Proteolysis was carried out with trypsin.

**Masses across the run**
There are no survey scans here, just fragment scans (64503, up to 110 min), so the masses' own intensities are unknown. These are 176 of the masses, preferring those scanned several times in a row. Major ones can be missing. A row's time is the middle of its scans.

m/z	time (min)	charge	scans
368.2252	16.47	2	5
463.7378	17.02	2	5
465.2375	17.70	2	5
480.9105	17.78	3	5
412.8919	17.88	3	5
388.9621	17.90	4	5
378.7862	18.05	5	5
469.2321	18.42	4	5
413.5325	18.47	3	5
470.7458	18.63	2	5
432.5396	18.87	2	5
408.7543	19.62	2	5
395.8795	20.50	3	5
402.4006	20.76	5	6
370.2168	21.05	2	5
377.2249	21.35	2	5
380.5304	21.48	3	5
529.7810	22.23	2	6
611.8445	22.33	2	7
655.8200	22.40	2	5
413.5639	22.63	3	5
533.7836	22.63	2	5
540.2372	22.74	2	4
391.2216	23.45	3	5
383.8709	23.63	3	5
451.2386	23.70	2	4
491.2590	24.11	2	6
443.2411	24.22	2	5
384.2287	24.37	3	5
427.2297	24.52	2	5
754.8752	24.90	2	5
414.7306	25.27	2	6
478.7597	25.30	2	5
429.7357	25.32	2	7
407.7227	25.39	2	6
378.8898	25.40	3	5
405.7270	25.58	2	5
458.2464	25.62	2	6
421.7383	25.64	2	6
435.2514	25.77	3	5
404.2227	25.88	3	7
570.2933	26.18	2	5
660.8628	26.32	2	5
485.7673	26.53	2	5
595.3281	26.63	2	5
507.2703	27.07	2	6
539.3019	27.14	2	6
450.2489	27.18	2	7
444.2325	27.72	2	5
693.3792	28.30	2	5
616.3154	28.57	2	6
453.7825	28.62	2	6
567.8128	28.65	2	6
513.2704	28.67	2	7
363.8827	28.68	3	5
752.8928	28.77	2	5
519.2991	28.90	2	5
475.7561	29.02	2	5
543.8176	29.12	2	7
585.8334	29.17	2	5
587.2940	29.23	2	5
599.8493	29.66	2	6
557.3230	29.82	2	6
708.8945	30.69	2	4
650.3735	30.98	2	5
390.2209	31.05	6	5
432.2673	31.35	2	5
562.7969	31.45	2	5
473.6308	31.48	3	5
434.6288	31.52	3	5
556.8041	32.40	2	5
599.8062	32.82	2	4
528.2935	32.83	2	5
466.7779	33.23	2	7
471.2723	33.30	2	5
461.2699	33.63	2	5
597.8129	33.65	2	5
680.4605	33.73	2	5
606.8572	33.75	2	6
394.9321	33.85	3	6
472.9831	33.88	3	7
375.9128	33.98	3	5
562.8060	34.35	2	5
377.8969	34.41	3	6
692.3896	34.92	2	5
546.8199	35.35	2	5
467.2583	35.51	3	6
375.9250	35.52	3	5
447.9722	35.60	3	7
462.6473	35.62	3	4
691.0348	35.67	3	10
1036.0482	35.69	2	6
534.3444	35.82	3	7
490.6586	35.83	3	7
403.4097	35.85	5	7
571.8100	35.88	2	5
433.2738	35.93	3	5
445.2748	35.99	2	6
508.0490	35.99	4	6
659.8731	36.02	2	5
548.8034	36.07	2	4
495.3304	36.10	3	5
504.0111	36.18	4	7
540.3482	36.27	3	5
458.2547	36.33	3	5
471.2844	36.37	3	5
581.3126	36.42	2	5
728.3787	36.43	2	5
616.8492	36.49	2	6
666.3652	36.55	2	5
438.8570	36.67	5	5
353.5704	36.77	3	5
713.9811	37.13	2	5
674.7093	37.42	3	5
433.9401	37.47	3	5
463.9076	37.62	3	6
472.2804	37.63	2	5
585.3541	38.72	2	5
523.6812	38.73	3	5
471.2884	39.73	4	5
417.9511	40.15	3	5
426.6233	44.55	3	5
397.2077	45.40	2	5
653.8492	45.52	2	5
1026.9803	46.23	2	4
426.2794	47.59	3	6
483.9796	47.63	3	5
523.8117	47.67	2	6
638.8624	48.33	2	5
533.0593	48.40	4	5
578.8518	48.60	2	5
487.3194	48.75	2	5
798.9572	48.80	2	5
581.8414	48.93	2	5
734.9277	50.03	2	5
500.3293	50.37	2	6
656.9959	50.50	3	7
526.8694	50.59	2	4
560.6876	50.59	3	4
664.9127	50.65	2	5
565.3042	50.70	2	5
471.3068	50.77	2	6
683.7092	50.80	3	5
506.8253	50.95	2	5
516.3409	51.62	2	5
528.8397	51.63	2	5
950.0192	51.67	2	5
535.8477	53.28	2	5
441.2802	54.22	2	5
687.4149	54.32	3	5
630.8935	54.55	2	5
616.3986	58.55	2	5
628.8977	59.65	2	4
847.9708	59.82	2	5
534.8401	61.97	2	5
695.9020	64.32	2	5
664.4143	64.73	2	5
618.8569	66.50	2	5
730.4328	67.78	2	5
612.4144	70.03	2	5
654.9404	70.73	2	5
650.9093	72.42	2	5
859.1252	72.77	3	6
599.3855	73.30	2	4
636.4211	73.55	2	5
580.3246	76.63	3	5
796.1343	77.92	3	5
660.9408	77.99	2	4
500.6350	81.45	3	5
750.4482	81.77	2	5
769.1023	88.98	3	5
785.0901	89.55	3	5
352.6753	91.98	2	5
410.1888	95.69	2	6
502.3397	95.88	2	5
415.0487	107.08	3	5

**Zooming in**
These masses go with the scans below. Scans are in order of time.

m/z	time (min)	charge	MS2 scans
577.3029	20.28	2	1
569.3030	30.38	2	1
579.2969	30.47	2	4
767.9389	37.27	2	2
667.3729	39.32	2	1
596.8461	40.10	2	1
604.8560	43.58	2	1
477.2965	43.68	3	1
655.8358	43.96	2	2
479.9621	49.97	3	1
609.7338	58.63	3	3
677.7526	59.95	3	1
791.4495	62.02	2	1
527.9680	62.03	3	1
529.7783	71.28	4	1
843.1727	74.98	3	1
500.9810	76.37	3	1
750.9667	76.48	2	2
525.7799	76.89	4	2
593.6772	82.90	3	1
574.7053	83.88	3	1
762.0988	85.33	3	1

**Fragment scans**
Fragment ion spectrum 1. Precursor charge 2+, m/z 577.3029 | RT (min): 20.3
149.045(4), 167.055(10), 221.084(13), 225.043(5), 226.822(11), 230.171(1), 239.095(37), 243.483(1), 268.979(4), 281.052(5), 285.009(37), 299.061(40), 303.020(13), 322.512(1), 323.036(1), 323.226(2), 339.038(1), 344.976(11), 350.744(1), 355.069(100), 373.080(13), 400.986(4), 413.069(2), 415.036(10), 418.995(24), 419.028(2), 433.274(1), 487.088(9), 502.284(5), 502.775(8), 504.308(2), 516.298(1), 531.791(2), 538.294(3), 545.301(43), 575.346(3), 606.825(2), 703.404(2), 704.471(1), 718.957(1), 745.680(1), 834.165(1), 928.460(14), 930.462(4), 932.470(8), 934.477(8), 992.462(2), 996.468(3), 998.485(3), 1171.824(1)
Proposed sequence: (+304.21)-GAAAQM(+15.99)ER
Posterior probability: 90%
Marked peaks: precursor-CH4SO^2 545.301, b4 575.346, b3 504.308, b5 703.404, b2 433.274

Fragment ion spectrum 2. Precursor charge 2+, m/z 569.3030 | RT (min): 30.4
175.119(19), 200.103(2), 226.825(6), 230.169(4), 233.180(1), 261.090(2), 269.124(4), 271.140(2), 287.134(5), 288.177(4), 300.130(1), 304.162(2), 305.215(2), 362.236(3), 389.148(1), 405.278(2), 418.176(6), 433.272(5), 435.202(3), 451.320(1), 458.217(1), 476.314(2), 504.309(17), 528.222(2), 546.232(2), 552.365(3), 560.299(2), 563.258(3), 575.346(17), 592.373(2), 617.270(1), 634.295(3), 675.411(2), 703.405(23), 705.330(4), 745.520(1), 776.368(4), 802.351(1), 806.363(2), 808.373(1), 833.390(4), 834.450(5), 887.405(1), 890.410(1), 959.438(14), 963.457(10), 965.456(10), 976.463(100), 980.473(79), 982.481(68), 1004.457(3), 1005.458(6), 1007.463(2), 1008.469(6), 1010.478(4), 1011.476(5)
Against scan 1, this peptide measures about 16.00 Da lighter. Shared peaks include scan 1's b2, b3, b4 and b5.
Proposed sequence: (+304.21)-GAAAQMER
Posterior probability: 99%
Marked peaks: b5 703.405, y1 175.119, b3 504.309, b4 575.346, y3-NH3 418.176, b2 433.272, y2-NH3 287.134, b6 834.450, y6 705.330, y7 776.368, b1 362.236, y3 435.202, y5 634.295, y4 563.258, a5 675.411, y2 304.162, precursor-H2O^2 560.299, y4-NH3 546.232, int(AAQ) 271.140, intact tag 305.215, a3 476.314, a2 405.278, y5-NH3 617.270, int(QME) 389.148

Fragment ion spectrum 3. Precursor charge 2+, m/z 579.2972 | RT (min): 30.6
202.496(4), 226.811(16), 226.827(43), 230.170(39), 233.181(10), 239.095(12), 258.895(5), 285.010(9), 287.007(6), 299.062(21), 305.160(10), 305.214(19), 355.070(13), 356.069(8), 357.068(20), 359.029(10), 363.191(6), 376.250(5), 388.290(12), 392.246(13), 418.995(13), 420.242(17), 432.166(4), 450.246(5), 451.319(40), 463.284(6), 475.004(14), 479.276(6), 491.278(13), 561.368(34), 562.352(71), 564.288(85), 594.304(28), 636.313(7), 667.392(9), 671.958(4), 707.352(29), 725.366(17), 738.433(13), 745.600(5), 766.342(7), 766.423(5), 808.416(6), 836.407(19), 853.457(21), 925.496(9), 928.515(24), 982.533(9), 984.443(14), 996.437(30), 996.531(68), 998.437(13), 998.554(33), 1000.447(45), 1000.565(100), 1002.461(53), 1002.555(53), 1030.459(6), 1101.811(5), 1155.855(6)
Proposed sequence: (+304.21)-SSDNQFR
Posterior probability: 90%
Marked peaks: y4 564.288, b3 594.304, b5 836.407, intact tag 305.214, b1 392.246, y2-NH3 305.160, y6 766.342, a5 808.416, b2 479.276, y3 450.246

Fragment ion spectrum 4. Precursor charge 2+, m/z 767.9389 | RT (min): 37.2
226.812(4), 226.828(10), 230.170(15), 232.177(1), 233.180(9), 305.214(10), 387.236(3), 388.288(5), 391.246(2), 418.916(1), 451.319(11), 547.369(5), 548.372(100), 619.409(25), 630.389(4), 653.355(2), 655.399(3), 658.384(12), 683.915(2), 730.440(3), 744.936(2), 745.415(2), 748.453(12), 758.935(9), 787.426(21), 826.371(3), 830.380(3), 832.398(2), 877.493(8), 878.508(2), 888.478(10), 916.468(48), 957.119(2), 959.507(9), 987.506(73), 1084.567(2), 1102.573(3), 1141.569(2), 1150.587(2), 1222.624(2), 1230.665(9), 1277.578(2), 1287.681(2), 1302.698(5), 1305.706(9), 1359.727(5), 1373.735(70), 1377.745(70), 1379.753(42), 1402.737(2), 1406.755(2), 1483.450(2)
Proposed sequence: (+304.21)-NPASP(+15.99)EAPK(+304.21)
Posterior probability: 15%
Next best: (+304.21)-NP(+15.99)ASPEAPK(+304.21) (10%)
Marked peaks (top candidate): y2 548.372, b7 987.506, b6 916.468, y3 619.409, b5 787.426, y4 748.453, y1 451.319, a6 888.478, intact tag 305.214, a7 959.507, precursor-H2O^2 758.935, y4-H2O 730.440, b8 1084.567

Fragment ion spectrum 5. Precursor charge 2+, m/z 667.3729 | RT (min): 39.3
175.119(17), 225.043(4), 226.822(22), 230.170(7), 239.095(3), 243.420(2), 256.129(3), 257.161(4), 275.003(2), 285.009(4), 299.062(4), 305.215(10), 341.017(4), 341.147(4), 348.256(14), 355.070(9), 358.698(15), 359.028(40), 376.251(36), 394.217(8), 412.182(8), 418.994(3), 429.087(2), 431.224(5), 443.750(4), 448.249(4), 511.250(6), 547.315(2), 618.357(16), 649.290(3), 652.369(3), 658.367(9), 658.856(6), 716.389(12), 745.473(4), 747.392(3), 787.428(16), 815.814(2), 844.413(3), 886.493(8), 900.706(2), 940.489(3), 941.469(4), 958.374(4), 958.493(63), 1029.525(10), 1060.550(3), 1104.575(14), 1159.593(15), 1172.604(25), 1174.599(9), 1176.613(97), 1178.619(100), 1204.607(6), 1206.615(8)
Proposed sequence: (+304.21)-APNEAVSSVR
Posterior probability: 99%
Marked peaks: y9 958.493, b1 376.251, y1 175.119, b5 787.428, y6 618.357, a1 348.256, b4 716.389, intact tag 305.215, precursor-H2O^2 658.367, int(PNEA) 412.182, b6 886.493, int(PNEAV) 511.250, precursor-NH3^2 658.856, y8^2 431.224, int(PNE) 341.147, y2-NH3 257.161, y4 448.249, y9-NH3 941.469, y8-NH3 844.413, y9-H2O 940.489, y7 747.392, b8 1060.550, y5 547.315

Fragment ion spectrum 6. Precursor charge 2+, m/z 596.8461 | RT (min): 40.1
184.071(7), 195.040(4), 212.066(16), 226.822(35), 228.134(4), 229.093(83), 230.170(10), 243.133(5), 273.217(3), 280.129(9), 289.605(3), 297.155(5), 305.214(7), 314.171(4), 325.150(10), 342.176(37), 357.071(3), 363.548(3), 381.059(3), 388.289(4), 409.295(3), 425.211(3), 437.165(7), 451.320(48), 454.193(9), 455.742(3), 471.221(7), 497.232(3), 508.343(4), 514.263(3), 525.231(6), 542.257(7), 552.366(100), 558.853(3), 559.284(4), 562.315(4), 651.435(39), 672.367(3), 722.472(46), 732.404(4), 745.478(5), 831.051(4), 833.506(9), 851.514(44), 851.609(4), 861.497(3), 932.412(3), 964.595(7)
Proposed sequence: NNIEAVTK(+304.21)
Posterior probability: 99%
Marked peaks: y2 552.366, b2 229.093, y1 451.320, y4 722.472, y5 851.514, y3 651.435, b3 342.176, b2-NH3 212.066, b3-NH3 325.150, y5-H2O 833.506, b4-NH3 454.193, y6 964.595, b5 542.257, intact tag 305.214, b4 471.221, b5-NH3 525.231, int(IE) 243.133, int(IEA) 314.171, int(NI) 228.134, a5 514.263

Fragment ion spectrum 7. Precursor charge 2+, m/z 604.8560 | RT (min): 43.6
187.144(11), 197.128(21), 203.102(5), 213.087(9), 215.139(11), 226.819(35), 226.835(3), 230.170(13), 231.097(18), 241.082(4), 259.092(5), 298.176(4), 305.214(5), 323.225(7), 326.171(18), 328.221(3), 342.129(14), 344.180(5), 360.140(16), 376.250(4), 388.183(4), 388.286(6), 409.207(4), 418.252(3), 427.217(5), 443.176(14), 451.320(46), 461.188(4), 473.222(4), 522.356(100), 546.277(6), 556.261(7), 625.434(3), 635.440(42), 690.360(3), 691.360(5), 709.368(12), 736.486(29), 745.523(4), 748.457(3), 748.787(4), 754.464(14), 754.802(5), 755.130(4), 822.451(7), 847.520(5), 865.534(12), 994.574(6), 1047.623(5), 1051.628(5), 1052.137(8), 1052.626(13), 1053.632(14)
Proposed sequence: ITEETLAK(+304.21)
Posterior probability: 99%
Marked peaks: y2 522.356, y1 451.320, y3 635.440, y4 736.486, b2-H2O 197.128, int(TE) 231.097, b3-H2O 326.171, int(TEE) 360.140, int(TEE-H2O) 342.129, y5 865.534, a2 187.144, b2 215.139, int(TE-H2O) 213.087, b5-H2O 556.261, y6 994.574, y5-H2O 847.520, intact tag 305.214, b3 344.180, int(EE) 259.092, int(TE-CO) 203.102, b4 473.222, int(TEET) 461.188, int(EE-H2O) 241.082

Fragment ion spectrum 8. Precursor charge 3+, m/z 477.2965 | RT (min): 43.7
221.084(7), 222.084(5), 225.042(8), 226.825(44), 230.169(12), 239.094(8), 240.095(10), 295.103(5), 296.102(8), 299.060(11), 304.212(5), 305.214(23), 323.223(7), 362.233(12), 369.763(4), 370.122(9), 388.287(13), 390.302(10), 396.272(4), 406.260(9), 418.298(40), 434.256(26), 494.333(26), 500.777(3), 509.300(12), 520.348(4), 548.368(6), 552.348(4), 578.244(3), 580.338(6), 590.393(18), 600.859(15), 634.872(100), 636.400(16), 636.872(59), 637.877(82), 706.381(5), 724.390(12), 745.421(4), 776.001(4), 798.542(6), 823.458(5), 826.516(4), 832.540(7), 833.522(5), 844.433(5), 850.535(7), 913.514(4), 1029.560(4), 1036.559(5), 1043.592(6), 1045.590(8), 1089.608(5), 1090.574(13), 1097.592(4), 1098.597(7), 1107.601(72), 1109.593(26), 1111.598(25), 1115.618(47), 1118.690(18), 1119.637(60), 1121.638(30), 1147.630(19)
Proposed sequence: (+304.21)-GFAGSVK(+304.21)R
Posterior probability: 90%
Marked peaks: intact tag 305.214, y2-NH3 590.393, b2 509.300, b5 724.390, b1 362.233, y5 850.535, b3 580.338, b5-H2O 706.381, y2^2 304.212, b6 823.458, a3 552.348

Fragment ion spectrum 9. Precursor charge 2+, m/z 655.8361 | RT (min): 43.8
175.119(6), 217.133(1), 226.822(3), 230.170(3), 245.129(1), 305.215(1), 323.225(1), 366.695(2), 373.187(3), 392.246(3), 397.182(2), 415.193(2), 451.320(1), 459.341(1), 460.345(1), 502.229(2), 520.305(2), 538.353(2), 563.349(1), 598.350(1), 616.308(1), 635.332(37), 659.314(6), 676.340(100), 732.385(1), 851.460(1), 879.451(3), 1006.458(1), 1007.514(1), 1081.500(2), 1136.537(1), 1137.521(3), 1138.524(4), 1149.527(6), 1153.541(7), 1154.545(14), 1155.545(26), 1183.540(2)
Proposed sequence: (+304.21)-SQDPFQER
Posterior probability: 99%
Marked peaks: y5 676.340, b3 635.332, y1 175.119, y5-NH3 659.314, int(PFQ) 373.187, b1 392.246, b5 879.451, b2 520.305, int(PFQE) 502.229, y3-NH3 415.193, int(PF) 245.129, b6 1007.514, b4 732.385, a5 851.460, int(PF-CO) 217.133, intact tag 305.215

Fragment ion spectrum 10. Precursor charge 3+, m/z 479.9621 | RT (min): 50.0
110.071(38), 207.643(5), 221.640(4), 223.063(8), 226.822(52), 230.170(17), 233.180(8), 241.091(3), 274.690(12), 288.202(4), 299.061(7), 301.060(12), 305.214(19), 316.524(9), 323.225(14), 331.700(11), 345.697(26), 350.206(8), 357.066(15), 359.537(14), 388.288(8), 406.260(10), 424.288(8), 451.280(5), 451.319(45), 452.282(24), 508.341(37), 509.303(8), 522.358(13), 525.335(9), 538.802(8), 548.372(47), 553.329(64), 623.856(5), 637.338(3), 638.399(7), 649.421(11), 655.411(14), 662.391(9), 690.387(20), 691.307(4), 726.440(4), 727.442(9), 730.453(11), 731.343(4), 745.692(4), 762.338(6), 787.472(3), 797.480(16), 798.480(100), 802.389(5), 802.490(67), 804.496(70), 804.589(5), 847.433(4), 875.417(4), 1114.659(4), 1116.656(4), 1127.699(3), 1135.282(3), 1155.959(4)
Proposed sequence: (+304.21)-TFHVTPK(+304.21)
Posterior probability: 95%
Marked peaks: b2 553.329, y2 548.372, y1 451.319, imm(H) 110.071, b3^2 345.697, b3 690.387, intact tag 305.214, y2^2 274.690, y3 649.421, b1 406.260, a3 662.391, a2 525.335

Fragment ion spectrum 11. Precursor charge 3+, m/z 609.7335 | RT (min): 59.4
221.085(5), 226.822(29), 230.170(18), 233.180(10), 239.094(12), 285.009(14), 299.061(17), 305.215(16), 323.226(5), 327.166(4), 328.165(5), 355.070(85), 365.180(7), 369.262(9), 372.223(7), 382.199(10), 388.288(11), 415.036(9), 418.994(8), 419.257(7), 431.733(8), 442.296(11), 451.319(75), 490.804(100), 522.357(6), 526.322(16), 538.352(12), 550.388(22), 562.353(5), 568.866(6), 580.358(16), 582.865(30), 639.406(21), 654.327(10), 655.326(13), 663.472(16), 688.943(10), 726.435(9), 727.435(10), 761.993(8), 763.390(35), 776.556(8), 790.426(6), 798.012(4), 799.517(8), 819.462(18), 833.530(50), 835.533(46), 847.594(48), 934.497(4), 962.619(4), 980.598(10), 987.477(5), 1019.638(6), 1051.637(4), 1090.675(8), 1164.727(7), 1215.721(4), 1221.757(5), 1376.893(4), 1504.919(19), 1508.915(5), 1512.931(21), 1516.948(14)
Proposed sequence: (+304.21)-K(+304.21)AGN(+0.98)ALLVK(+304.21)
Posterior probability: 99%
Marked peaks: b4^2 490.804, y1 451.319, y5 847.594, b6^2 582.865, y2 550.388, b7^2 639.406, intact tag 305.215, y3 663.472, b5^2 526.322, b4 980.598, b8^2 688.943, b1^2 369.262, y4 776.556, y8 1090.675, b6 1164.727, y7 1019.638, b5 1051.637, y6 962.619

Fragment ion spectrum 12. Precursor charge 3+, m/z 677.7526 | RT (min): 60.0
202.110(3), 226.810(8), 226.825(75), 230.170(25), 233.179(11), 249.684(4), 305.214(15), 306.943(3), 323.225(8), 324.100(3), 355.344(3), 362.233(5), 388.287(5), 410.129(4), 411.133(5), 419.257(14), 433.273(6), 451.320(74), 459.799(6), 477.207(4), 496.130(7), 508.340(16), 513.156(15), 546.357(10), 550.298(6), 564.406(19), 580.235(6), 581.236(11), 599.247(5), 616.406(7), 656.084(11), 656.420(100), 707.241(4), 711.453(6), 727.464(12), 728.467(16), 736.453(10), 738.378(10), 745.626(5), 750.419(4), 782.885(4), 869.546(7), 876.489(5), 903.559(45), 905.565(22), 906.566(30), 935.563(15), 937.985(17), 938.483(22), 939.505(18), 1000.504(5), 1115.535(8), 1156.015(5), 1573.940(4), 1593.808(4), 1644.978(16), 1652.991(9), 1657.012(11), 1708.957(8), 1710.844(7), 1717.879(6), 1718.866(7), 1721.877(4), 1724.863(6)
Proposed sequence: (+304.21)-GAIGM(+15.99)LK(+304.21)VEGK(+304.21)
Posterior probability: 99%
Marked peaks: precursor-CH4SO^3 656.420, y1 451.320, y2 508.340, intact tag 305.214, y4 736.453, b3 546.357, y10-NH3 1652.991, b2 433.273, b1 362.233, b5 750.419

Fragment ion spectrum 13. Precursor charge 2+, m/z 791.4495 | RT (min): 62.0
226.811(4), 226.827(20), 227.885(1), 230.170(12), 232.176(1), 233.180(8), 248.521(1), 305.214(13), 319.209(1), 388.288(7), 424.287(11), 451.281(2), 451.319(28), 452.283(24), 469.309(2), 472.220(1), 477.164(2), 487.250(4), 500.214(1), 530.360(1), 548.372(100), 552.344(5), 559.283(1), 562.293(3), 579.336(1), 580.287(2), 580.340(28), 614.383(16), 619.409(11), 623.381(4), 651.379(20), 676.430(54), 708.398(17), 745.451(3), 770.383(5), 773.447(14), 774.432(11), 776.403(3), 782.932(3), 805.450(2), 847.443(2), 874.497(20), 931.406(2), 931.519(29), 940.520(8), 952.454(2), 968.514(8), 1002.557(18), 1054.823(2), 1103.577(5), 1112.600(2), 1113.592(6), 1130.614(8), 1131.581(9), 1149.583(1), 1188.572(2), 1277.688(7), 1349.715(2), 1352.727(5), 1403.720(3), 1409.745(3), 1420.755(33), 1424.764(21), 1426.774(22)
Proposed sequence: (+304.21)-FQAGPYYK(+304.21)
Posterior probability: 99%
Marked peaks: y5 931.519, b2 580.340, y1 451.319, b1 452.283, b3 651.379, y4 874.497, y6 1002.557, b4 708.398, y2 614.383, intact tag 305.214, a1 424.287, b7 1131.581, y7 1130.614, b6 968.514, a6 940.520, y7-NH3 1113.592, a7 1103.577, a2 552.344, a3 623.381, precursor-NH3^2 782.932, b5 805.450

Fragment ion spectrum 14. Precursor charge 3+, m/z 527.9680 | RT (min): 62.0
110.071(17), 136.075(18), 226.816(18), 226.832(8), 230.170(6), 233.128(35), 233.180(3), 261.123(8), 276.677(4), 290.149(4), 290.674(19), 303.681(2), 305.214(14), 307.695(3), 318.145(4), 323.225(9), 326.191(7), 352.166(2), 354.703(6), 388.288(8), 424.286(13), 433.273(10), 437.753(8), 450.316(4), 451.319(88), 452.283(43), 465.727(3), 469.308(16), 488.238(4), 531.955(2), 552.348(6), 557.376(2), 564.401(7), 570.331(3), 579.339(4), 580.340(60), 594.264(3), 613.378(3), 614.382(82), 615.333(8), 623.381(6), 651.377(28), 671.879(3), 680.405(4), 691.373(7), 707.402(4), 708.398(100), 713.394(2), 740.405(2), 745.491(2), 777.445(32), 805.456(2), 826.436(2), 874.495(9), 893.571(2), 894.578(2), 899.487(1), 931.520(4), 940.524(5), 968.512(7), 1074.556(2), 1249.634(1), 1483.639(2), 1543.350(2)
The same neutral mass as scan 13, at another charge and at about the same time. Shared peaks include that scan's b3, b4, b5, b6, y1, y2, y4 and y5.
Proposed sequence: (+304.21)-FQAGPYYK(+304.21)
Posterior probability: 99%
Marked peaks: b4 708.398, y1 451.319, y2 614.382, b2 580.340, b1 452.283, int(PY-CO) 233.128, y3 777.445, b3 651.377, imm(Y) 136.075, intact tag 305.214, a1 424.286, y4 874.495, y4^2 437.753, int(PY) 261.123, b4-NH3 691.373, b6 968.512, a2 552.348, a3 623.381, a6 940.524, int(GPY) 318.145, a4 680.405, y5 931.520, y2^2 307.695, b5 805.456

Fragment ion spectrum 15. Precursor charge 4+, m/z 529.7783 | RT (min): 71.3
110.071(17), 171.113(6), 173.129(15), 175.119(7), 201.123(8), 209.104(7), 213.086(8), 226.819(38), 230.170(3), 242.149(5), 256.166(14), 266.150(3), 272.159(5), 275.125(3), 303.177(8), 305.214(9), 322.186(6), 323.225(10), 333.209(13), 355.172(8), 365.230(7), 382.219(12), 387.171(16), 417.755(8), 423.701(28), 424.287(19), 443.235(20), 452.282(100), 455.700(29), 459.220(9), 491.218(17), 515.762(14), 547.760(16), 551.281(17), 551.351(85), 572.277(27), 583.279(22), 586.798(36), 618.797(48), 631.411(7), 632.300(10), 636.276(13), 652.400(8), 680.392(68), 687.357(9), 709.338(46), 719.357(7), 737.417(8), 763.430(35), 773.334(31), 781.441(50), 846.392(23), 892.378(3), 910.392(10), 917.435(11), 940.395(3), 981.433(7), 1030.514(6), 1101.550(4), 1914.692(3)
Proposed sequence: (+304.21)-FVETVAALAHHEGM(+15.99)GAR
Posterior probability: 99%
Marked peaks: b1 452.282, b2 551.351, b3 680.392, b4 781.441, y12^2 618.797, y7-CH4SO 709.338, y12-CH4SO^2 586.798, b4-H2O 763.430, y7 773.334, y8^2 455.700, y8-CH4SO^2 423.701, y6-CH4SO 572.277, y8-CH4SO 846.392, y11^2 583.279, y5-CH4SO 443.235, a1 424.287, y11-CH4SO^2 551.281, y9^2 491.218, imm(H) 110.071, y10^2 547.760, y7^2 387.171, int(TV-CO) 173.129, int(AAL) 256.166, y10-CH4SO^2 515.762, y6 636.276, y9-CH4SO 917.435, y8 910.392, intact tag 305.214, y9-CH4SO^2 459.220, a3 652.400, y7-CH4SO^2 355.172, int(TV) 201.123, y3 303.177, y1 175.119, int(AH) 209.104, y9 981.433, int(LAH) 322.186, y10-CH4SO 1030.514, int(VA) 171.113, int(VAA) 242.149, int(TVA) 272.159, y11-CH4SO 1101.550, y8-H2O 892.378, int(HH) 275.125

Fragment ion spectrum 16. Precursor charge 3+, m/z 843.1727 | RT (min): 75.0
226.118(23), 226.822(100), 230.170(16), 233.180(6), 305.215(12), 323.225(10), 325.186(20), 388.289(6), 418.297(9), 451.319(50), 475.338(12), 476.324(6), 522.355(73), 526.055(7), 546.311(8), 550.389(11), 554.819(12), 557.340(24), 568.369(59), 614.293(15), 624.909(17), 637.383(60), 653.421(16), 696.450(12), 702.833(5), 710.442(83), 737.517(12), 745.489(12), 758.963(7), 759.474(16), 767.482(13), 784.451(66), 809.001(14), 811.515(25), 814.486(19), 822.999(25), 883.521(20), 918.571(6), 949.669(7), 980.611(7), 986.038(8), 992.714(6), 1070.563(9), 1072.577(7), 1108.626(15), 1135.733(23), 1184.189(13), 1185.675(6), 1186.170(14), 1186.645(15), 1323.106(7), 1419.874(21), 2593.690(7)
Proposed sequence: (+304.21)-K(+304.21)VLADIGNPQVFN(+0.98)AK(+304.21)
Posterior probability: 99%
Marked peaks: b8^2 710.442, y2 522.355, y4 784.451, y3 637.383, b5^2 568.369, y1 451.319, b10^2 822.999, b5 1135.733, int(PQ) 226.118, b8 1419.874, y5 883.521, int(PQV) 325.186, b10-NH3^2 814.486, b6^2 624.909, b7^2 653.421, y7 1108.626, y7^2 554.819, intact tag 305.215, b1 737.517, b3^2 475.338, y7-NH3^2 546.311, b3 949.669, b9^2 758.963

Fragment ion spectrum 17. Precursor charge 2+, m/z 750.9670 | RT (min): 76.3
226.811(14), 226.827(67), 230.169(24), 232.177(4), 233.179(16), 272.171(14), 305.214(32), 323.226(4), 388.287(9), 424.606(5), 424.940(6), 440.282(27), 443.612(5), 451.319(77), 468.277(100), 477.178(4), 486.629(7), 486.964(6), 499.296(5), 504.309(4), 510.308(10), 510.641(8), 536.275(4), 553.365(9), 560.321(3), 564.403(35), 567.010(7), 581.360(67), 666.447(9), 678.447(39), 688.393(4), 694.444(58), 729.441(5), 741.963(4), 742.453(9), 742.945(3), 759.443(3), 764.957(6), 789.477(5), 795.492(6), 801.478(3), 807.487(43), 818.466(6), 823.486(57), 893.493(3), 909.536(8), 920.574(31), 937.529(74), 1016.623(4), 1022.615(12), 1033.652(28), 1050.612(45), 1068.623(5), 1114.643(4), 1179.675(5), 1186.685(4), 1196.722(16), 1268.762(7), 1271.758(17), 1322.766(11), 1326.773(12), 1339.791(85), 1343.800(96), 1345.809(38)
Proposed sequence: (+304.21)-YLLENIK(+304.21)
Posterior probability: 99%
Marked peaks: b1 468.277, y1 451.319, b5 937.529, b2 581.360, b3 694.444, b4 823.486, b6 1050.612, y4 807.487, y3 678.447, y2 564.403, intact tag 305.214, y5 920.574, y6 1033.652, a1 440.282, a6 1022.615, a2 553.365, a3 666.447, precursor-NH3^2 742.453, a5 909.536, a4 795.492, y4-H2O 789.477, precursor-H2O^2 741.963, y6-NH3 1016.623

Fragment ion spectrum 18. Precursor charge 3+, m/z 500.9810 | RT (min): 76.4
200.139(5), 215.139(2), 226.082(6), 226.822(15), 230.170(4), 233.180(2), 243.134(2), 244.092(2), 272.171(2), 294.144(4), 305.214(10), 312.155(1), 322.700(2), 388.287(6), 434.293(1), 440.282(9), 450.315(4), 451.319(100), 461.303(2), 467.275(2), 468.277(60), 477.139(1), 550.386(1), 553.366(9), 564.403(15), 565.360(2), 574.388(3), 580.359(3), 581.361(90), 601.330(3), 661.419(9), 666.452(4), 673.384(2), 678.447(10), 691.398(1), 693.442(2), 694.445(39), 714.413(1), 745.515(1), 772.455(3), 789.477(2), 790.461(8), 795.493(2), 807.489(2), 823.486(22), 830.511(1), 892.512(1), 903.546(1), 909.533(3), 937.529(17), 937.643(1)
The same neutral mass as scan 17, at another charge and at about the same time. Recurring here: that scan's b2, b3, b4, b5, y1, y2, y3 and y4.
Proposed sequence: (+304.21)-YLLENIK(+304.21)
Posterior probability: 99%
Marked peaks: y1 451.319, b2 581.361, b1 468.277, b3 694.445, b4 823.486, b5 937.529, y2 564.403, intact tag 305.214, y3 678.447, a1 440.282, a2 553.366, y3-NH3 661.419, y4-NH3 790.461, int(EN-H2O) 226.082, a3 666.452, a5 909.533, y4 807.489, int(EN) 244.092, y4-H2O 789.477, int(LE) 243.134, int(LE-CO) 215.139, a4 795.493, y5-NH3 903.546, y1-NH3 434.293

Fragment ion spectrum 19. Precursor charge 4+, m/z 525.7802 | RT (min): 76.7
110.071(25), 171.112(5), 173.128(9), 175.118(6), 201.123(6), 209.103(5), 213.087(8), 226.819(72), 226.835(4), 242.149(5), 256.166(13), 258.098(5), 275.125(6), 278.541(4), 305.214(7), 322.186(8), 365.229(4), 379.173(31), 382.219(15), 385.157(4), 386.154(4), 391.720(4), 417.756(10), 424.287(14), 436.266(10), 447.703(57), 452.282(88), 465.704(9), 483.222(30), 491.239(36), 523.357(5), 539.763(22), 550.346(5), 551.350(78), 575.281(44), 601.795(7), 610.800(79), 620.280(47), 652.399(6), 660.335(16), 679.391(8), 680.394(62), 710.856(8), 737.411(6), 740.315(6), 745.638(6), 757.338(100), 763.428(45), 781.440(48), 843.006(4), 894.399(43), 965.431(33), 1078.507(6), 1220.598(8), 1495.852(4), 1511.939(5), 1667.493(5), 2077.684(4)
Relative to scan 15, the neutral mass is about 15.99 Da lighter. Recurring here: that scan's b1, b2, b3, b4 and y1. Shifted by that mass, divided by the ion's charge: scan 15's y6 to 620.280, y7 to 757.338, y7^2 to 379.173, y8 to 894.399, y8^2 to 447.703.
Proposed sequence: (+304.21)-FVETVAALAHHEGMGAR
Posterior probability: 99%
Marked peaks: y7 757.338, b1 452.282, y12^2 610.800, b2 551.350, b3 680.394, y8^2 447.703, b4 781.440, y6 620.280, b4-H2O 763.428, y11^2 575.281, y8 894.399, y5 491.239, y9 965.431, y7^2 379.173, y9^2 483.222, imm(H) 110.071, y10^2 539.763, y13^2 660.335, a1 424.287, int(AAL) 256.166, int(TV-CO) 173.128, y14^2 710.856, int(LAH) 322.186, y12 1220.598, y12-H2O^2 601.795, intact tag 305.214, a3 652.399, y1 175.118, int(TV) 201.123, int(HH) 275.125, y7-NH3 740.315, int(VA) 171.112, int(VAA) 242.149, a2 523.357, int(AH) 209.103

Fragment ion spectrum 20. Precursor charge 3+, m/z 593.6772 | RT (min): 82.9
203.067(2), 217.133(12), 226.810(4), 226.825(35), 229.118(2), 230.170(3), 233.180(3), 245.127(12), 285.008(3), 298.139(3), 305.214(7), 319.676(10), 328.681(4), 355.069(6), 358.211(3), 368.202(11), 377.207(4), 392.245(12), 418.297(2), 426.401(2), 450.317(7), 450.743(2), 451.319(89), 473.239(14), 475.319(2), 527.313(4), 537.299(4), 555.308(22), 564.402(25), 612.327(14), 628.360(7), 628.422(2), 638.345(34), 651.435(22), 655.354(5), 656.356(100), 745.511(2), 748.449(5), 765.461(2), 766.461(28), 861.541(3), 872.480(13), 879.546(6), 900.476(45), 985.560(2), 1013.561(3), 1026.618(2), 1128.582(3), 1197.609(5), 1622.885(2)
Proposed sequence: (+304.21)-SYTPFLDSLK(+304.21)
Posterior probability: 99%
Marked peaks: b3 656.356, y1 451.319, b5 900.476, b3-H2O 638.345, y4 766.461, y2 564.402, b2 555.308, y3 651.435, int(PFLD) 473.239, a5 872.480, int(PF-CO) 217.133, b1 392.245, int(PF) 245.127, a3 628.360, intact tag 305.214, y5 879.546, y4-H2O 748.449, b8-H2O 1197.609, a2 527.313, b2-H2O 537.299, b6 1013.561, y5-H2O 861.541, int(PFL) 358.211, b7 1128.582, int(DS) 203.067, int(LD) 229.118, a6 985.560, y6 1026.618

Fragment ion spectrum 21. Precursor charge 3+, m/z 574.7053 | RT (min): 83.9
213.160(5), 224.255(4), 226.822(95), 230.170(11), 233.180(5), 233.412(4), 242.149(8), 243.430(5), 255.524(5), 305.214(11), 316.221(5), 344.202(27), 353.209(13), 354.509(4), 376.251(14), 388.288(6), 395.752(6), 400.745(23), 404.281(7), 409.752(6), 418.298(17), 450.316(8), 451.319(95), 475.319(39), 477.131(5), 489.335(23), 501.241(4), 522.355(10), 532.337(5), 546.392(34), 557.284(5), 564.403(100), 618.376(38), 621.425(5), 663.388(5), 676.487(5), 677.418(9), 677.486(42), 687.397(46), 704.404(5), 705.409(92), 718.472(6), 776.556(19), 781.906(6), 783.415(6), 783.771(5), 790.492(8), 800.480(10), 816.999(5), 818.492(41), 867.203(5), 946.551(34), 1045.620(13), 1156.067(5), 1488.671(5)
Proposed sequence: (+304.21)-AIESLQVIIK(+304.21)
Posterior probability: 99%
Marked peaks: y2 564.403, y1 451.319, b4 705.409, b4-H2O 687.397, y3 677.486, b5 818.492, b3 618.376, y2-H2O 546.392, b6 946.551, b2 489.335, y4 776.556, b1 376.251, b7 1045.620, intact tag 305.214, b5-H2O 800.480, a4 677.418, int(LQ) 242.149, a5 790.492, int(VI) 213.160

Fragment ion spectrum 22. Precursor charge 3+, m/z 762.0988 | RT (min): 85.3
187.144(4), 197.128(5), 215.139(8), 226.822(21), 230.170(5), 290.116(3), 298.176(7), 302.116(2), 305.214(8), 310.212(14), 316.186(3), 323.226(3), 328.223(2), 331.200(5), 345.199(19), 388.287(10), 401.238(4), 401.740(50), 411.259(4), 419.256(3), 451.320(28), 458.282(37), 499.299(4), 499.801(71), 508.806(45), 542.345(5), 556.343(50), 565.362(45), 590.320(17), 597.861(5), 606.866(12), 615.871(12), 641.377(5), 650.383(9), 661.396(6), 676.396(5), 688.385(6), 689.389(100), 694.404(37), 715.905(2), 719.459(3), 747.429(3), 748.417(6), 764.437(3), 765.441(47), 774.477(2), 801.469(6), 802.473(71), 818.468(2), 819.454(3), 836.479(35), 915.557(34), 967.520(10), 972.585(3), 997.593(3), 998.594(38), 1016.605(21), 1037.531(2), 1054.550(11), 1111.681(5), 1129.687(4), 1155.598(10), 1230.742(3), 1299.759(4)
Proposed sequence: (+304.21)-NGGGVILTITSMAAENK(+304.21)
Posterior probability: 99%
Marked peaks: b5 689.389, b6 802.473, y4 765.441, y2 565.362, b8-H2O 998.594, y3 694.404, y5 836.479, b7 915.557, y1 451.320, b8 1016.605, b4 590.320, int(ILT-H2O) 310.212, y7 1054.550, y8 1155.598, y6 967.520, int(LT) 215.139, intact tag 305.214, int(TIT-H2O) 298.176, a5 661.396, y4-NH3 748.417, int(LT-H2O) 197.128, y3-H2O 676.396, b9-H2O 1111.681, b9 1129.687, int(LT-CO) 187.144, b11-H2O 1299.759, int(TIT) 316.186, int(SMA) 290.116, b10 1230.742, b1 419.256, y5-NH3 819.454, y4-H2O 747.429, y7-NH3 1037.531, y5-H2O 818.468, a6 774.477, int(ILT) 328.223

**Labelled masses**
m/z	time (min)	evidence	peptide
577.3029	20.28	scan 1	(+304.21)-GAAAQM(+15.99)ER
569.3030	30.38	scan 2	(+304.21)-GAAAQMER
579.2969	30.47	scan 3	(+304.21)-SSDNQFR
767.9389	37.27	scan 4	(+304.21)-NPASP(+15.99)EAPK(+304.21) (only a guess)
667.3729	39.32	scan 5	(+304.21)-APNEAVSSVR
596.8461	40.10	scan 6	NNIEAVTK(+304.21)
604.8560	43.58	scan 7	ITEETLAK(+304.21)
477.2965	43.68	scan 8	(+304.21)-GFAGSVK(+304.21)R
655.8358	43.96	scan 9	(+304.21)-SQDPFQER
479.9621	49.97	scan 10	(+304.21)-TFHVTPK(+304.21)
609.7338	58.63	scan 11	(+304.21)-K(+304.21)AGN(+0.98)ALLVK(+304.21)
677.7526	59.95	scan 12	(+304.21)-GAIGM(+15.99)LK(+304.21)VEGK(+304.21)
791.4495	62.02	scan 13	(+304.21)-FQAGPYYK(+304.21)
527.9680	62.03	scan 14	(+304.21)-FQAGPYYK(+304.21)
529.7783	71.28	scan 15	(+304.21)-FVETVAALAHHEGM(+15.99)GAR
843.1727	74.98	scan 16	(+304.21)-K(+304.21)VLADIGNPQVFN(+0.98)AK(+304.21)
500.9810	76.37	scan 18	(+304.21)-YLLENIK(+304.21)
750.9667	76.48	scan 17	(+304.21)-YLLENIK(+304.21)
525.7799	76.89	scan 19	(+304.21)-FVETVAALAHHEGMGAR
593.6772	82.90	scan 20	(+304.21)-SYTPFLDSLK(+304.21)
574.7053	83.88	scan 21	(+304.21)-AIESLQVIIK(+304.21)
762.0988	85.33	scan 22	(+304.21)-NGGGVILTITSMAAENK(+304.21)